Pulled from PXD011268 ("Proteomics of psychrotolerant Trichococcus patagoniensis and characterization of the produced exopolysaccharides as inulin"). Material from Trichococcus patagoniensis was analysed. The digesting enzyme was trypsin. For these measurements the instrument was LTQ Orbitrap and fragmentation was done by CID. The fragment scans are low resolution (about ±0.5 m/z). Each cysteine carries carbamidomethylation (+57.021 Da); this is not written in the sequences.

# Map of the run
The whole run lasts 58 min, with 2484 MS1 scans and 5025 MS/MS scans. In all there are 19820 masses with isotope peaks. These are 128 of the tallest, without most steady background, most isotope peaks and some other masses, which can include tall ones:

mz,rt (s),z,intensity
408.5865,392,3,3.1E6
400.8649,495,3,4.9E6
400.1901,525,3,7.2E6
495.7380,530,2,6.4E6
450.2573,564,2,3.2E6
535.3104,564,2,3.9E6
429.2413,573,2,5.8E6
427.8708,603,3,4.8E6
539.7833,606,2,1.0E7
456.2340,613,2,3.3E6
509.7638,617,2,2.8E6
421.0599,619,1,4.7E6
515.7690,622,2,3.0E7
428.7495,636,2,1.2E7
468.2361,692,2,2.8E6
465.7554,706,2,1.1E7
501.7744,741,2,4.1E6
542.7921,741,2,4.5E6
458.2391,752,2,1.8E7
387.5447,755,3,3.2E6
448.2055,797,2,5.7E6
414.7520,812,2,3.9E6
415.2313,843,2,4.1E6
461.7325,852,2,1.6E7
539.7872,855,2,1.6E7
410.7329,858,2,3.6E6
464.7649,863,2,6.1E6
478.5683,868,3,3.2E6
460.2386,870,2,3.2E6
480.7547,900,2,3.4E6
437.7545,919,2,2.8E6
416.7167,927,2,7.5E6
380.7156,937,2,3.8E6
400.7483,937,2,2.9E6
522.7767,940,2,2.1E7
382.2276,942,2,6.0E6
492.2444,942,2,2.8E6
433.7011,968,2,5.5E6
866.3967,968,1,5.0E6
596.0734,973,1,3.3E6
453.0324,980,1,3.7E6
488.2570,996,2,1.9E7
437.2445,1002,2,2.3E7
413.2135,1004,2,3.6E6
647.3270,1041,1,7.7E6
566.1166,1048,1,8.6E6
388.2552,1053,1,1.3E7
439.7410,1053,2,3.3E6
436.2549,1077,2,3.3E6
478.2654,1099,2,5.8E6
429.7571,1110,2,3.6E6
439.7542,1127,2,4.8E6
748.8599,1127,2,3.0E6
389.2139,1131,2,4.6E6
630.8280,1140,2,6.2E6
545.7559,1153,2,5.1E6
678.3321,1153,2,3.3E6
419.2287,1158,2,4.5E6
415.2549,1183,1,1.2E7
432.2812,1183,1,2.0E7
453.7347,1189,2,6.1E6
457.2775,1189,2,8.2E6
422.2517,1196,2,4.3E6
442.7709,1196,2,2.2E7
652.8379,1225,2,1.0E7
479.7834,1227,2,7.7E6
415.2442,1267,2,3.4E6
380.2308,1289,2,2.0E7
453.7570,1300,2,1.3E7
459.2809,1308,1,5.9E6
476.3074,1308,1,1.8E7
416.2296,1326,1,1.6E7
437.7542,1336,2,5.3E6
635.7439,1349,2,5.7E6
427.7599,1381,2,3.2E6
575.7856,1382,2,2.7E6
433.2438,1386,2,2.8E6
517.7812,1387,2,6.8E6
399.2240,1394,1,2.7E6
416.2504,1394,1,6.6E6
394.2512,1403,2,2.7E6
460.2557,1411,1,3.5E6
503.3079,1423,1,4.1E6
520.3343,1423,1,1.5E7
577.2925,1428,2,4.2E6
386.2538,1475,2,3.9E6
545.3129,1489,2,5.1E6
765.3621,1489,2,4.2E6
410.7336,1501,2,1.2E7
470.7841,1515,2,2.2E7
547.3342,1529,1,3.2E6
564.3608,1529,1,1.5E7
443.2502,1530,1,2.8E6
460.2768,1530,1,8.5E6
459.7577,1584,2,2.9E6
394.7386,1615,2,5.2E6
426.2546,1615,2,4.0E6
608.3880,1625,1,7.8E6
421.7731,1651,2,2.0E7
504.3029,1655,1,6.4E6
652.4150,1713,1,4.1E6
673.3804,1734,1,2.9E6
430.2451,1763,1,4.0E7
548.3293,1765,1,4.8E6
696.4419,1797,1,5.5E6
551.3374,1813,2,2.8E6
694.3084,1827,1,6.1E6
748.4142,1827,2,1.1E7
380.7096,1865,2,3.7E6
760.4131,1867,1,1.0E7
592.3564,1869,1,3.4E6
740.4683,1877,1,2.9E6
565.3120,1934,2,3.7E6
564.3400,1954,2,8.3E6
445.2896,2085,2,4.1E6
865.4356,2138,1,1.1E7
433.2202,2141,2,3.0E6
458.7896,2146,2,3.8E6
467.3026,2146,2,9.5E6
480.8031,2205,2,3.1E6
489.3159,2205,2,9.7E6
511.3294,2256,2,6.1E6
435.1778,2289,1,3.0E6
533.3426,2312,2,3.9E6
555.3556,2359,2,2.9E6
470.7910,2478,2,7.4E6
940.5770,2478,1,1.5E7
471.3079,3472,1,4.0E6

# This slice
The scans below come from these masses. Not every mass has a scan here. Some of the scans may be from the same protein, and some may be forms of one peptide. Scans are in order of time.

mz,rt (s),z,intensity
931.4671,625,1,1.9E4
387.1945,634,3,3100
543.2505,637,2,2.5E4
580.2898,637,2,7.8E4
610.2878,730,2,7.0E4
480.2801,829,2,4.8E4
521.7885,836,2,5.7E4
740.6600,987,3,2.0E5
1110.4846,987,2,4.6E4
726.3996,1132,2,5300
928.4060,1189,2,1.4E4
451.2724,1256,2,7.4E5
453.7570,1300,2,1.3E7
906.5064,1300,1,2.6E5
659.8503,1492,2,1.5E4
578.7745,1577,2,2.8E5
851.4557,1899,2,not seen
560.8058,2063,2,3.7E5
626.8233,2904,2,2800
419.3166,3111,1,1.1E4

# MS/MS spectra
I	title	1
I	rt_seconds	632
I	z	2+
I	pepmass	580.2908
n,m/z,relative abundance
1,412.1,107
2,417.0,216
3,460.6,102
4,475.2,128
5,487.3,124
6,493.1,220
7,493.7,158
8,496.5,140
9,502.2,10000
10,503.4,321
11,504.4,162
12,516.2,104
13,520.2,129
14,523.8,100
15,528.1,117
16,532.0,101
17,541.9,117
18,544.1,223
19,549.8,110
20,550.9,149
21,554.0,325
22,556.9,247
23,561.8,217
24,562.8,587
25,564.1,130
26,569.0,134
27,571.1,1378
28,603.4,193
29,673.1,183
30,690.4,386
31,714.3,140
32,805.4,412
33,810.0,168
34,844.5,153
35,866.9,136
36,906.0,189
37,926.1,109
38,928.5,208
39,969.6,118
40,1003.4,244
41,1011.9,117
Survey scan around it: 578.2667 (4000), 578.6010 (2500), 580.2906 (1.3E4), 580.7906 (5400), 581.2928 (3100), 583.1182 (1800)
Best hit: GVPTDSSVNQR (0.99)
Matched peaks: 417.0 (y3); 502.2 (y9^2); 571.1 (precursor-H2O^2); 690.4 (y6); 805.4 (y7); 1003.4 (y9)

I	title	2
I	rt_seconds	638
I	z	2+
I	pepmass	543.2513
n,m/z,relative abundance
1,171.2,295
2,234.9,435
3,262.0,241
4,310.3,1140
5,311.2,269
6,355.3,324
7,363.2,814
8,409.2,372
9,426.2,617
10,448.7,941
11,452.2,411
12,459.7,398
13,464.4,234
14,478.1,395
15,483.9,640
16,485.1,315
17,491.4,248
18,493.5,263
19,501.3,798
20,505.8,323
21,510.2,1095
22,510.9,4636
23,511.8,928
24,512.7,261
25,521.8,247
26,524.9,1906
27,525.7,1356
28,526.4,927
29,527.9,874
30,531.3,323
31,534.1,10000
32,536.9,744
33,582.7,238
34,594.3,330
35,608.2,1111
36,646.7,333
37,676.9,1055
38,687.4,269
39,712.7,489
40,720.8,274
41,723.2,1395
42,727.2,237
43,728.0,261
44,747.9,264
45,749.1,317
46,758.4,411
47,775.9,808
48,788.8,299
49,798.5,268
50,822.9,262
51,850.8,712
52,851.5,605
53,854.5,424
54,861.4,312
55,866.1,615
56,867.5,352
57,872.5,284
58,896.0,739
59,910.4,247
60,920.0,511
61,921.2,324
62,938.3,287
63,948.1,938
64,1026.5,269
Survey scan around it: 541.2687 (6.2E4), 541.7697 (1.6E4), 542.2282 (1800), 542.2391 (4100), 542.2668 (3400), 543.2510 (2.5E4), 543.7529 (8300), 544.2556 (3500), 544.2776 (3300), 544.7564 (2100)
Best hit: M(+15.99)SQDAGAVYK (0.99)
Matched peaks: 234.9 (b2); 310.3 (y2); 363.2 (b3); 409.2 (y3); 478.1 (b4); 534.1 (precursor-H2O^2); 608.2 (y6); 676.9 (b7); 723.2 (y7); 938.3 (y9)

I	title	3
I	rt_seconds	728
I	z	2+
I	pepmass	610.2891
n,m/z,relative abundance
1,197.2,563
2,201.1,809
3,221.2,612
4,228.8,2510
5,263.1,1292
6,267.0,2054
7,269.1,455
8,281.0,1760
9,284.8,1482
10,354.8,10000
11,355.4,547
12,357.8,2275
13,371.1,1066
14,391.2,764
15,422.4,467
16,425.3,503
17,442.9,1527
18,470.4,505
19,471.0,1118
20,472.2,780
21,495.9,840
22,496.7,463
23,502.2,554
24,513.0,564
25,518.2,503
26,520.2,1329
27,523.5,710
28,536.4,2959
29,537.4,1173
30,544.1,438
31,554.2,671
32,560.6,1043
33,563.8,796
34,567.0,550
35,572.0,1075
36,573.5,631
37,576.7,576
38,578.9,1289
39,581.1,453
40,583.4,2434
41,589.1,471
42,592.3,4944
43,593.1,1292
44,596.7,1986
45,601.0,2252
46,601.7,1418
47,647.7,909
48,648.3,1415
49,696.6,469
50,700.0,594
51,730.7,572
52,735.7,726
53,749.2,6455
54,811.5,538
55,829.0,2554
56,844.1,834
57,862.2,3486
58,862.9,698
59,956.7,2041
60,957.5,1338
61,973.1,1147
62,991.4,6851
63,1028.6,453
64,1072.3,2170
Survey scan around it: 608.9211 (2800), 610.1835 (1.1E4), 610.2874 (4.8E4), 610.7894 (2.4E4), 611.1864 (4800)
Best hit: VEEITQEKDE (0.99)
Matched peaks: 201.1 (a2); 228.8 (b2); 263.1 (y2); 357.8 (b3); 391.2 (y3); 471.0 (b4); 502.2 (y4-H2O); 520.2 (y4); 554.2 (b5-H2O); 560.6 (y9^2); 572.0 (b5); 648.3 (y5); 749.2 (y6); 862.2 (y7); 957.5 (b8); 991.4 (y8); 1072.3 (b9)

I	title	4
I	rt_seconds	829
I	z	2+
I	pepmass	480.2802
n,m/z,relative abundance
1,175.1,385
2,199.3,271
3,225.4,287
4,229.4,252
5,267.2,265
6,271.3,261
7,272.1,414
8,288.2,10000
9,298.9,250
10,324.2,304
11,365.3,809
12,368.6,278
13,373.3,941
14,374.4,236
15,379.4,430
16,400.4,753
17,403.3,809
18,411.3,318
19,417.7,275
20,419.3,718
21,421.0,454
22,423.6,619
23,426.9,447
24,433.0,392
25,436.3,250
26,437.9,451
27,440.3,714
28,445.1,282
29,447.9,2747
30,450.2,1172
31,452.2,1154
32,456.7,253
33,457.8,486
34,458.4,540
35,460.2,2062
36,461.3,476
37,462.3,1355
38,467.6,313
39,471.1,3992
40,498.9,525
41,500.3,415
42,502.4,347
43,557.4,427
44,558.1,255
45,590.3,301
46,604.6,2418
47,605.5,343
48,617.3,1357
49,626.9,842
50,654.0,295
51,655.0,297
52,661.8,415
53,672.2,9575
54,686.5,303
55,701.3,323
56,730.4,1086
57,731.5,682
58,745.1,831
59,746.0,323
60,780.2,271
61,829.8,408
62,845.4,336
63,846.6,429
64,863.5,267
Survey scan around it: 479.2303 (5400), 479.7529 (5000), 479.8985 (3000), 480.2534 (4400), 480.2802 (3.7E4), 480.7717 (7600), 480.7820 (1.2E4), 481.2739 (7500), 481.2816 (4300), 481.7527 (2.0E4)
Best hit: LTKDVDLR (0.99)
Matched peaks: 175.1 (y1); 288.2 (y2); 373.3 (y6^2); 403.3 (y3); 440.3 (b4-H2O); 471.1 (precursor-H2O^2); 617.3 (y5); 672.2 (b6); 745.1 (y6); 746.0 (y6 13C)

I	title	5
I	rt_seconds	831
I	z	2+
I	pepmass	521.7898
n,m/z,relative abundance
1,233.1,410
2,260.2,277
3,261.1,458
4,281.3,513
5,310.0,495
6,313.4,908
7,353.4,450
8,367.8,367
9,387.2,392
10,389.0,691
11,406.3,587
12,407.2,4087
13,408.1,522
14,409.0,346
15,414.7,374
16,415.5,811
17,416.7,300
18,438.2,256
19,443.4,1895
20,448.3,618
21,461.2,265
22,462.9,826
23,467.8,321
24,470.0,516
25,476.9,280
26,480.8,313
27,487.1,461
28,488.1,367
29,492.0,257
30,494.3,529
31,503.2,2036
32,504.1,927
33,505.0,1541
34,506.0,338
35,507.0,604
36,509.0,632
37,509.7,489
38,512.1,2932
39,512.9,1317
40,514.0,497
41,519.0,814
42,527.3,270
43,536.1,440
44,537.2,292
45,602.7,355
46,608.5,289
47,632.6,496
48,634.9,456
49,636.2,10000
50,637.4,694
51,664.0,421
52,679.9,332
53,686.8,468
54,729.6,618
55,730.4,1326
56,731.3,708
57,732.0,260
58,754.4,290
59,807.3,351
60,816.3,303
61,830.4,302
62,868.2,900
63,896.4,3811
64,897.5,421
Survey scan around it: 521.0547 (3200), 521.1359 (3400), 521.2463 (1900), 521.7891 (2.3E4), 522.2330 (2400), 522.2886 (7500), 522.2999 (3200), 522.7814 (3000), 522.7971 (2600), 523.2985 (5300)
Best hit: GVRPPEPYK (0.99)
Matched peaks: 310.0 (y2); 313.4 (b3); 407.2 (y3); 408.1 (y3 13C); 536.1 (y4); 636.2 (b6); 637.4 (b6 13C); 730.4 (y6); 731.3 (y6 13C); 896.4 (b8); 897.5 (b8 13C)

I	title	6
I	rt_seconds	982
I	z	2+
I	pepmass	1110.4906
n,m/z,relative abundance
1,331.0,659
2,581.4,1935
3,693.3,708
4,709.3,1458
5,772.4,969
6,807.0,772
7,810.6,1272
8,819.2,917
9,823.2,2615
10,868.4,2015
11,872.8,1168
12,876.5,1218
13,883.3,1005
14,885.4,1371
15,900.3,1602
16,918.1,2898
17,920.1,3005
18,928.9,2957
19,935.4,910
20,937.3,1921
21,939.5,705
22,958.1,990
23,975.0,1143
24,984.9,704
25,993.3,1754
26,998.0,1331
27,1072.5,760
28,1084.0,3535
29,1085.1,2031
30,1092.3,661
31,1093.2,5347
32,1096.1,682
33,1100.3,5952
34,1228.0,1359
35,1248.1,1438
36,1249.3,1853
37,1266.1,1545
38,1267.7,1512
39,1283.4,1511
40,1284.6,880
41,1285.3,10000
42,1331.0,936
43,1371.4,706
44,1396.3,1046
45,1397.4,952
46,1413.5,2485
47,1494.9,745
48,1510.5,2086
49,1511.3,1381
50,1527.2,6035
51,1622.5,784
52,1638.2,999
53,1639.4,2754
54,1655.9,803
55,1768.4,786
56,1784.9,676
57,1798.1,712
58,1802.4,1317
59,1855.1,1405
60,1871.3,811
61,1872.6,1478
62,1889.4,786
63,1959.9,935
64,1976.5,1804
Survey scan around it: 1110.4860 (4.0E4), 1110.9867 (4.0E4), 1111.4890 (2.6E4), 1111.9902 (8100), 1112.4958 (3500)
Best hit: SFESNQNQGQYNNQYSSPK (0.99)
Matched peaks: 331.0 (y3); 693.3 (b6); 709.3 (y6); 807.0 (b7); 823.2 (y7); 885.4 (y15^2); 918.1 (b8-NH3); 920.1 (y8-NH3 or y16-H2O^2); 928.9 (y16^2); 935.4 (b8); 937.3 (y8); 993.3 (y17^2); 1092.3 (a10); 1100.3 (y9); 1283.4 (b11); 1284.6 (b11 13C); 1285.3 (y11); 1413.5 (y12); 1510.5 (y13-NH3); 1622.5 (b14-NH3); 1639.4 (b14); 1802.4 (b15); 1872.6 (b16-NH3); 1889.4 (b16); 1976.5 (b17)

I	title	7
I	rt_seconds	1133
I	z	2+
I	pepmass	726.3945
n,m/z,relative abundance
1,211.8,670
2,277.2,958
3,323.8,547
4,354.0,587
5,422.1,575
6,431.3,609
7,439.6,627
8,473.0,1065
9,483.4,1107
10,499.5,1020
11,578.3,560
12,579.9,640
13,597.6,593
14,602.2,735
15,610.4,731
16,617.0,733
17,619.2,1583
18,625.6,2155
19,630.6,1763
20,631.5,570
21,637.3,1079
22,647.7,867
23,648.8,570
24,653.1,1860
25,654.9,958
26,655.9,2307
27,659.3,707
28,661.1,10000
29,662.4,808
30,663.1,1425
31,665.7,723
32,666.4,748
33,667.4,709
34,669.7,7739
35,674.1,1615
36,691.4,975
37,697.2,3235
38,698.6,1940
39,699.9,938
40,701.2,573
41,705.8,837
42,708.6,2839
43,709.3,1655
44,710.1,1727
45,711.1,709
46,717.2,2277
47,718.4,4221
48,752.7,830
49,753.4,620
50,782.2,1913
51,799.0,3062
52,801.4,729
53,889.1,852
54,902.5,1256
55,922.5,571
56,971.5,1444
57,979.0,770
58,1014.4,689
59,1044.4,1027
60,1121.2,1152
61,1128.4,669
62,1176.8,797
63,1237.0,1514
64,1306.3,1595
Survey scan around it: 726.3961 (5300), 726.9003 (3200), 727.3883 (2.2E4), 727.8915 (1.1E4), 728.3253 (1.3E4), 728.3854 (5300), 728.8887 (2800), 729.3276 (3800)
Best hit: LYATTTTPTQINK (0.55) or none of these (0.45)
Matched peaks: 277.2 (b2); 431.3 (b4-H2O); 661.1 (y12-H2O^2); 669.7 (y12^2); 717.2 (precursor-H2O^2); 801.4 (y7); 902.5 (y8); 922.5 (a9)

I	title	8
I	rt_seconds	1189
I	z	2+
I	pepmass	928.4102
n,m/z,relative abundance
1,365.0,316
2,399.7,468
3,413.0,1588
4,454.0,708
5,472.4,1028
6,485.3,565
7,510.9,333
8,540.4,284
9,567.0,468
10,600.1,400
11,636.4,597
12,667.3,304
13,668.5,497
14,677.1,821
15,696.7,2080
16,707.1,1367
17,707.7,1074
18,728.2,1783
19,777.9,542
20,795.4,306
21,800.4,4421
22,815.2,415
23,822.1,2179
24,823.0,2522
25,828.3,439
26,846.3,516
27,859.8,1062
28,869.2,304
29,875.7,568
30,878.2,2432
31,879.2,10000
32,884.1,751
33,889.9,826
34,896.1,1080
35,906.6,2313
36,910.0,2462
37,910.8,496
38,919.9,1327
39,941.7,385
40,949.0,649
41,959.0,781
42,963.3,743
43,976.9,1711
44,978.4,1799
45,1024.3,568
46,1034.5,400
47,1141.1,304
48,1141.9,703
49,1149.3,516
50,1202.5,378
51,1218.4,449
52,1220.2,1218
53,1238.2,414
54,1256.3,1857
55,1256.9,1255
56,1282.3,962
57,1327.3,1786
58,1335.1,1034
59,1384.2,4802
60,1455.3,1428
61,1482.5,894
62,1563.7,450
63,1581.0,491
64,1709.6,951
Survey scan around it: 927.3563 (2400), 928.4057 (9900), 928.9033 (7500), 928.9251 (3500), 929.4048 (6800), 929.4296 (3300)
Best hit: EAEAAGADYVGDADM(+15.99)VQK (0.99)
Matched peaks: 454.0 (b5-H2O); 510.9 (b6-H2O); 600.1 (b7); 707.1 (y6); 728.2 (y14^2); 822.1 (y7); 828.3 (y16^2); 878.2 (b9); 879.2 (y8); 978.4 (y9); 1141.1 (y10); 1149.3 (b12); 1202.5 (b13-H2O); 1220.2 (b13); 1238.2 (y11-H2O); 1256.3 (y11); 1327.3 (y12); 1335.1 (b14); 1384.2 (y13); 1455.3 (y14); 1482.5 (b15); 1709.6 (b17 or y17-NH3)

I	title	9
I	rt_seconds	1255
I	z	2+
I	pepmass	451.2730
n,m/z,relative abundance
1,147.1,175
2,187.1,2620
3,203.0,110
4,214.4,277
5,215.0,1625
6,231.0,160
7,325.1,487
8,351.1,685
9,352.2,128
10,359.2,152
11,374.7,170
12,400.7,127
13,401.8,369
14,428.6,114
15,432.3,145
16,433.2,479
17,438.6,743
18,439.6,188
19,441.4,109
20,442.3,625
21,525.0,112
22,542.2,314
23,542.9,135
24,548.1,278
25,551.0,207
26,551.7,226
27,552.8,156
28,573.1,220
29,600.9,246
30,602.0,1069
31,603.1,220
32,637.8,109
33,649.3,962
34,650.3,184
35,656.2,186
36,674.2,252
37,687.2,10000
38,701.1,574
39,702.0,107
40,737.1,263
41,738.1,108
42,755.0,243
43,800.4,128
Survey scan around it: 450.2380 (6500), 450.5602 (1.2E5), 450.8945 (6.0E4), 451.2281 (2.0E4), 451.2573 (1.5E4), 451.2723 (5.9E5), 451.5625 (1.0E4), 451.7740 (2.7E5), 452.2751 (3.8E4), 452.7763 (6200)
Best hit: TINDVIVK (0.99)
Matched peaks: 187.1 (a2); 215.0 (b2); 442.3 (precursor-H2O^2); 573.1 (y5); 687.2 (y6); 737.1 (b7-H2O); 738.1 (b7-H2O 13C)

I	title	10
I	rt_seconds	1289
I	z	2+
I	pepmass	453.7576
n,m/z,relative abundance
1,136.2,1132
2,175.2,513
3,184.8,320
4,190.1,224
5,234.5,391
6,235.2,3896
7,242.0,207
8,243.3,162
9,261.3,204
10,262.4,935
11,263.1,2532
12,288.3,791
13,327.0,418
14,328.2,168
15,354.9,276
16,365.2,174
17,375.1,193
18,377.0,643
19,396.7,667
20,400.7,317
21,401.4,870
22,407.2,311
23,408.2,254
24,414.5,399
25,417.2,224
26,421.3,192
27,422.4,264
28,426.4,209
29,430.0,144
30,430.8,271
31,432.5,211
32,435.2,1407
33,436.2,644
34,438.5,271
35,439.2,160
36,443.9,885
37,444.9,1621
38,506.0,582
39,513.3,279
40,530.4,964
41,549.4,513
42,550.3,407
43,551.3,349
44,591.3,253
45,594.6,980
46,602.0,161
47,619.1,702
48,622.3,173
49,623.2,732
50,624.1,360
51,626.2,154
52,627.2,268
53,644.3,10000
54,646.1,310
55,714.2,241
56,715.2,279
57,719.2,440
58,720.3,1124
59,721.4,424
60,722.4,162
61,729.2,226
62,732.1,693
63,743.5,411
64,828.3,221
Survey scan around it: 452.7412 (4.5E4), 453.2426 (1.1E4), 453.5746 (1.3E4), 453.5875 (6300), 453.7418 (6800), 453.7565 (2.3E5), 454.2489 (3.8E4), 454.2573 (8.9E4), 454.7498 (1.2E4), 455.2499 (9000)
Best hit: YVNEIIR (0.99)
Matched peaks: 175.2 (y1); 235.2 (a2); 263.1 (b2); 288.3 (y2); 377.0 (b3); 401.4 (y3); 444.9 (precursor-H2O^2); 506.0 (b4); 513.3 (y4-NH3); 530.4 (y4); 644.3 (y5); 743.5 (y6)

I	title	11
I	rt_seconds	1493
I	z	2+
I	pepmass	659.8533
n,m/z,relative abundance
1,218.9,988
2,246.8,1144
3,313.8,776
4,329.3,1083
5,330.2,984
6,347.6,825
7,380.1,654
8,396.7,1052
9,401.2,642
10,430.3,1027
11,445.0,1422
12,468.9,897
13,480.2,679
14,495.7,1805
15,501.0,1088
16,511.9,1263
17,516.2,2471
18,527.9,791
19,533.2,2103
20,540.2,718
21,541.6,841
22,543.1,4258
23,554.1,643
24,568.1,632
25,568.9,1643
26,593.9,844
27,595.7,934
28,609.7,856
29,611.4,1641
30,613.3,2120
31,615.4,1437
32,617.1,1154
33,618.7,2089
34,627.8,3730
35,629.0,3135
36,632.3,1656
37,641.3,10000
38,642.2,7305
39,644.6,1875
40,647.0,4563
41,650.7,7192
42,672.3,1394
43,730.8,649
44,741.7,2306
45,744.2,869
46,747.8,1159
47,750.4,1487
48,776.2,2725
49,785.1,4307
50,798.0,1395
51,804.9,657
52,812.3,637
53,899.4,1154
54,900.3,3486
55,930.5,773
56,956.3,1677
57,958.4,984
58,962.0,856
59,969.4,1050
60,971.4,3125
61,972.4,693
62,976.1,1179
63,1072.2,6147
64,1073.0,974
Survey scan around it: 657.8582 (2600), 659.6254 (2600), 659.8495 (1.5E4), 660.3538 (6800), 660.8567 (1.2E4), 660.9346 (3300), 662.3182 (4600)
Best hit: M(+15.99)VTADLEPVTVK (0.99)
Matched peaks: 218.9 (a2); 246.8 (b2); 401.2 (b4-H2O); 543.1 (y5); 647.0 (b6); 650.7 (precursor-H2O^2); 672.3 (y6); 776.2 (b7); 785.1 (y7); 900.3 (y8); 971.4 (y9); 1072.2 (y10)

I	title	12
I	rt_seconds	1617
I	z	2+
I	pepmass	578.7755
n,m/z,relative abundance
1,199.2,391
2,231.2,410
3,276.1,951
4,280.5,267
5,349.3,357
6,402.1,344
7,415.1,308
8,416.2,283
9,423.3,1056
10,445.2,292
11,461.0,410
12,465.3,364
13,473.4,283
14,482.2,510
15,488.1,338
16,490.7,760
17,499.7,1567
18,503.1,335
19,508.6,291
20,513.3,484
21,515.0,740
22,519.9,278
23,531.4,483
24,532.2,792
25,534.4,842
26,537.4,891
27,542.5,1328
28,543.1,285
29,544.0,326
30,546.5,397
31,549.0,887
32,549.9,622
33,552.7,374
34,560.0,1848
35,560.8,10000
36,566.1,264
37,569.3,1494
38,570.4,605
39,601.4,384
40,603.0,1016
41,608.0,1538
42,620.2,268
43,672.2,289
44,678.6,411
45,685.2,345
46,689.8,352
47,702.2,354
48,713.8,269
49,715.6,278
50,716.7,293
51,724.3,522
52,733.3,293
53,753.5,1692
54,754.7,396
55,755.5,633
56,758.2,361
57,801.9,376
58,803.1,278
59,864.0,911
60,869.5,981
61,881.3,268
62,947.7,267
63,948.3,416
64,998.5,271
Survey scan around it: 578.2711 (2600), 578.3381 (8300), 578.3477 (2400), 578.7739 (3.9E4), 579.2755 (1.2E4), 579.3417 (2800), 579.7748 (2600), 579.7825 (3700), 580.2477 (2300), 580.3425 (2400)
Best hit: SAENFANFTR (0.99)
Matched peaks: 276.1 (y2); 402.1 (b4); 423.3 (y3); 499.7 (y8^2); 532.2 (b5-NH3); 537.4 (y4); 620.2 (b6); 755.5 (y6); 869.5 (y7); 881.3 (b8); 998.5 (y8)

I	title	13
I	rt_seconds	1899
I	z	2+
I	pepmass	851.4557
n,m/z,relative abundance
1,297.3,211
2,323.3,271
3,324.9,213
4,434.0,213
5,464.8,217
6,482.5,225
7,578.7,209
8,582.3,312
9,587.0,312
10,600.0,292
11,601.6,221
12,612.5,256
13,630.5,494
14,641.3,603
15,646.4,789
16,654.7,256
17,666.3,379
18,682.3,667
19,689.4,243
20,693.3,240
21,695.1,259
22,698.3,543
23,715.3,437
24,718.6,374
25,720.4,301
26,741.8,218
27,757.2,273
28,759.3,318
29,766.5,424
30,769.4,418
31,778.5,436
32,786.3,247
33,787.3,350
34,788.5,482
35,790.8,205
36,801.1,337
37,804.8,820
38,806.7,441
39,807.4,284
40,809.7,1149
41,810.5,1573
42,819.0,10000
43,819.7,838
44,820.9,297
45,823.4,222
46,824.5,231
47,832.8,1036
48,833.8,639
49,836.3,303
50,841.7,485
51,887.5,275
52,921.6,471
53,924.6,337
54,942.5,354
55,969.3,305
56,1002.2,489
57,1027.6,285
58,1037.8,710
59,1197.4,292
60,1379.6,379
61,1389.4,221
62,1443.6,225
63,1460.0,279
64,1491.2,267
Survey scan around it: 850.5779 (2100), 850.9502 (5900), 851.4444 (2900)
Best hit: none found

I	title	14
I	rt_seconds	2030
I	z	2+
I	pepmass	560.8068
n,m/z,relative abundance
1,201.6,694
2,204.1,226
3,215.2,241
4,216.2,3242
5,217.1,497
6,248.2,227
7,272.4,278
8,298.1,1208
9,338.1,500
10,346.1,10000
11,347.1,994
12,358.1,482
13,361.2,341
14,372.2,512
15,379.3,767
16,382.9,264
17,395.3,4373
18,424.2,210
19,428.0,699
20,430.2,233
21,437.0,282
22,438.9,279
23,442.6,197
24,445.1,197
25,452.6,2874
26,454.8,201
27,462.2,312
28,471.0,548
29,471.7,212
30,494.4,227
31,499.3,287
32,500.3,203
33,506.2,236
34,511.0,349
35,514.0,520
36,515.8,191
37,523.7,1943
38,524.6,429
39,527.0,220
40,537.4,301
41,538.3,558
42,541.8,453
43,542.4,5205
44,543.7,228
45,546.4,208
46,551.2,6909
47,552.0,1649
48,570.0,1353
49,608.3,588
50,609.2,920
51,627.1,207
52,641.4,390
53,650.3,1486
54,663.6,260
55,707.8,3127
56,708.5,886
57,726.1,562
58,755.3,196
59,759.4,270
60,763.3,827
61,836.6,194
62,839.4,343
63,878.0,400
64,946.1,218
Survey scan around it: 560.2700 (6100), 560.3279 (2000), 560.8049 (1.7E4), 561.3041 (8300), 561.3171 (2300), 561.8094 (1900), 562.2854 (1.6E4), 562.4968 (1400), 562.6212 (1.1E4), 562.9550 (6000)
Best hit: ELDLVGVGYR (0.99)
Matched peaks: 338.1 (y2); 358.1 (b3); 395.3 (y3); 471.0 (b4); 551.2 (y5); 570.0 (b5); 609.2 (b6-H2O); 627.1 (b6); 650.3 (y6); 763.3 (y7)

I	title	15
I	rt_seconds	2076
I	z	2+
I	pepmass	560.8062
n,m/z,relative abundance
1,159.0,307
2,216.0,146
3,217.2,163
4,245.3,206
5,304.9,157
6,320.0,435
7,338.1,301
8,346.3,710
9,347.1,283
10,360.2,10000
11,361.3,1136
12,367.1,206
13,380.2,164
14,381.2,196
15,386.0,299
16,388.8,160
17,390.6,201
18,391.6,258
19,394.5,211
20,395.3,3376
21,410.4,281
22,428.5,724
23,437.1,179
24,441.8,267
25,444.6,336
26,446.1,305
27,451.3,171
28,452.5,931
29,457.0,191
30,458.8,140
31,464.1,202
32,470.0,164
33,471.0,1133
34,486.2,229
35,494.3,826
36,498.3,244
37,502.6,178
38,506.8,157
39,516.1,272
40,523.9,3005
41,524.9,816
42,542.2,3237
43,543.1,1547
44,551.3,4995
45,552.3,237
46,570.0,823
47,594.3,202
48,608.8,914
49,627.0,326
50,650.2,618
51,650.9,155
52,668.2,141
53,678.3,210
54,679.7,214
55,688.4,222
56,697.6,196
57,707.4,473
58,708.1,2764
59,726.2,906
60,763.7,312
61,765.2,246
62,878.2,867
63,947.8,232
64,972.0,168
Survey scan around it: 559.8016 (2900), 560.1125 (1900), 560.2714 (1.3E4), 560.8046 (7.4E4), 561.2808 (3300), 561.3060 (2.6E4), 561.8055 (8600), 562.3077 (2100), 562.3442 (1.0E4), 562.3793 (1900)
The same precursor as scan 14. The peaks in common include that scan's b4, b5, b6, y2, y3, y5 and y6.
Best hit: ELDLVGVGYR (0.99)
Matched peaks: 320.0 (y2-H2O); 338.1 (y2); 395.3 (y3); 471.0 (b4); 494.3 (y4); 551.3 (y5); 552.3 (y5 13C); 570.0 (b5); 627.0 (b6); 650.2 (y6); 708.1 (b7-H2O); 726.2 (b7); 765.2 (b8-H2O); 878.2 (y8)

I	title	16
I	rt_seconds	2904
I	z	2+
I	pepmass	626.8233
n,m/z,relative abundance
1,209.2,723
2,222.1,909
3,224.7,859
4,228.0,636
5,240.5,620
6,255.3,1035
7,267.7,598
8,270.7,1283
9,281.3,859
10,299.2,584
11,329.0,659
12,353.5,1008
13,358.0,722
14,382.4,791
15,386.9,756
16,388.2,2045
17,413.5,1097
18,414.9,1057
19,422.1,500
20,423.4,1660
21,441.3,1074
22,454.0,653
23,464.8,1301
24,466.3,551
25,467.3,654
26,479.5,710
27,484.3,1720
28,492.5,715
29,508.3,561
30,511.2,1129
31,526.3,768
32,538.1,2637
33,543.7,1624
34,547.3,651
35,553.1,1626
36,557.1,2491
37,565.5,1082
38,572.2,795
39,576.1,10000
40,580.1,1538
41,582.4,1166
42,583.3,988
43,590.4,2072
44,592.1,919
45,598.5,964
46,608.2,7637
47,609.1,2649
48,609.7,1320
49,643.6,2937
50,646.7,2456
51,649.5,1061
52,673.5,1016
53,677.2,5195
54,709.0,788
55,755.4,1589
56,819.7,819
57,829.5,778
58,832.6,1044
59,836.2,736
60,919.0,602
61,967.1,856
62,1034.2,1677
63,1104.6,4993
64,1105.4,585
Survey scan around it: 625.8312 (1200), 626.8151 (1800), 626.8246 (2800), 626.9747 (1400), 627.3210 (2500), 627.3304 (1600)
Best hit: IMALM(+15.99)PFTLAE (0.55) or IM(+15.99)ALMPFTLAE (0.30) or none of these (0.15)
Same sequence; the site is what is uncertain.
Matched peaks (top candidate): 576.1 (b5); 580.1 (y5); 677.2 (y6); 1034.2 (b9)

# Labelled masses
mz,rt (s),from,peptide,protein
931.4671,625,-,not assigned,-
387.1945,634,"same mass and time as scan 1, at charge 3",GVPTDSSVNQR,LPXTG-motif cell wall-anchored protein (A0A2T5IPZ5)
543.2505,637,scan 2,M(+15.99)SQDAGAVYK,Cys-tRNA(Pro)/Cys-tRNA(Cys) deacylase (A0A2T5IJ49)
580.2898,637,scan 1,GVPTDSSVNQR,LPXTG-motif cell wall-anchored protein (A0A2T5IPZ5)
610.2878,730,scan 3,VEEITQEKDE,Cys-tRNA(Pro)/Cys-tRNA(Cys) deacylase (A0A2T5IJ49)
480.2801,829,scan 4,LTKDVDLR,Single-stranded DNA-binding protein (A0A2T5IIM9)
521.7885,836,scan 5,GVRPPEPYK,rplF
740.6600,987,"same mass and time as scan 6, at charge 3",SFESNQNQGQYNNQYSSPK,Single-stranded DNA-binding protein (A0A2T5IIM9)
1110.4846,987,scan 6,SFESNQNQGQYNNQYSSPK,Single-stranded DNA-binding protein (A0A2T5IIM9)
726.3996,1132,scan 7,LYATTTTPTQINK (uncertain),"LPXTG-motif cell wall-anchored protein (A0A2T5IPZ5), if the peptide is right"
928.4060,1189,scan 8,EAEAAGADYVGDADM(+15.99)VQK,rplA
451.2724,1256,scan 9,TINDVIVK,rplA
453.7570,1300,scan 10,YVNEIIR,rplF
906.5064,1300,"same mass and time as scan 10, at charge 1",YVNEIIR,rplF
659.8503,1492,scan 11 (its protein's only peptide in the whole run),M(+15.99)VTADLEPVTVK,Phosphinothricin acetyltransferase (A0A2T5IDV4) (rests on one peptide)
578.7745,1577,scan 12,SAENFANFTR,Single-stranded DNA-binding protein (A0A2T5IIM9)
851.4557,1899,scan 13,not assigned,-
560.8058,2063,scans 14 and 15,ELDLVGVGYR,rplF
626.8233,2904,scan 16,IMALM(+15.99)PFTLAE (site uncertain),rpsR
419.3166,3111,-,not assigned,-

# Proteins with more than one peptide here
- Scans 2 and 3: 2 peptides of Cys-tRNA(Pro)/Cys-tRNA(Cys) deacylase (C8U37_112108, A0A2T5IJ49). These scans cover residues 43-52 and 156-165 of its 165 residues.
- Scans 4, 6 and 12: 3 peptides of Single-stranded DNA-binding protein (C8U37_11359, A0A2T5IIM9). These scans cover residues 11-18, 57-66 and 135-153 of its 183 residues.
- Scans 5, 10, 14 and 15: 3 peptides of Large ribosomal subunit protein uL6 (rplF, A0A2T5IP81). These scans cover residues 86-95, 150-158 and 164-170 of its 178 residues.
- Scans 8 and 9: 2 peptides of Large ribosomal subunit protein uL1 (rplA, A0A2T5IJB3). These scans cover residues 86-103 and 191-198 of its 229 residues.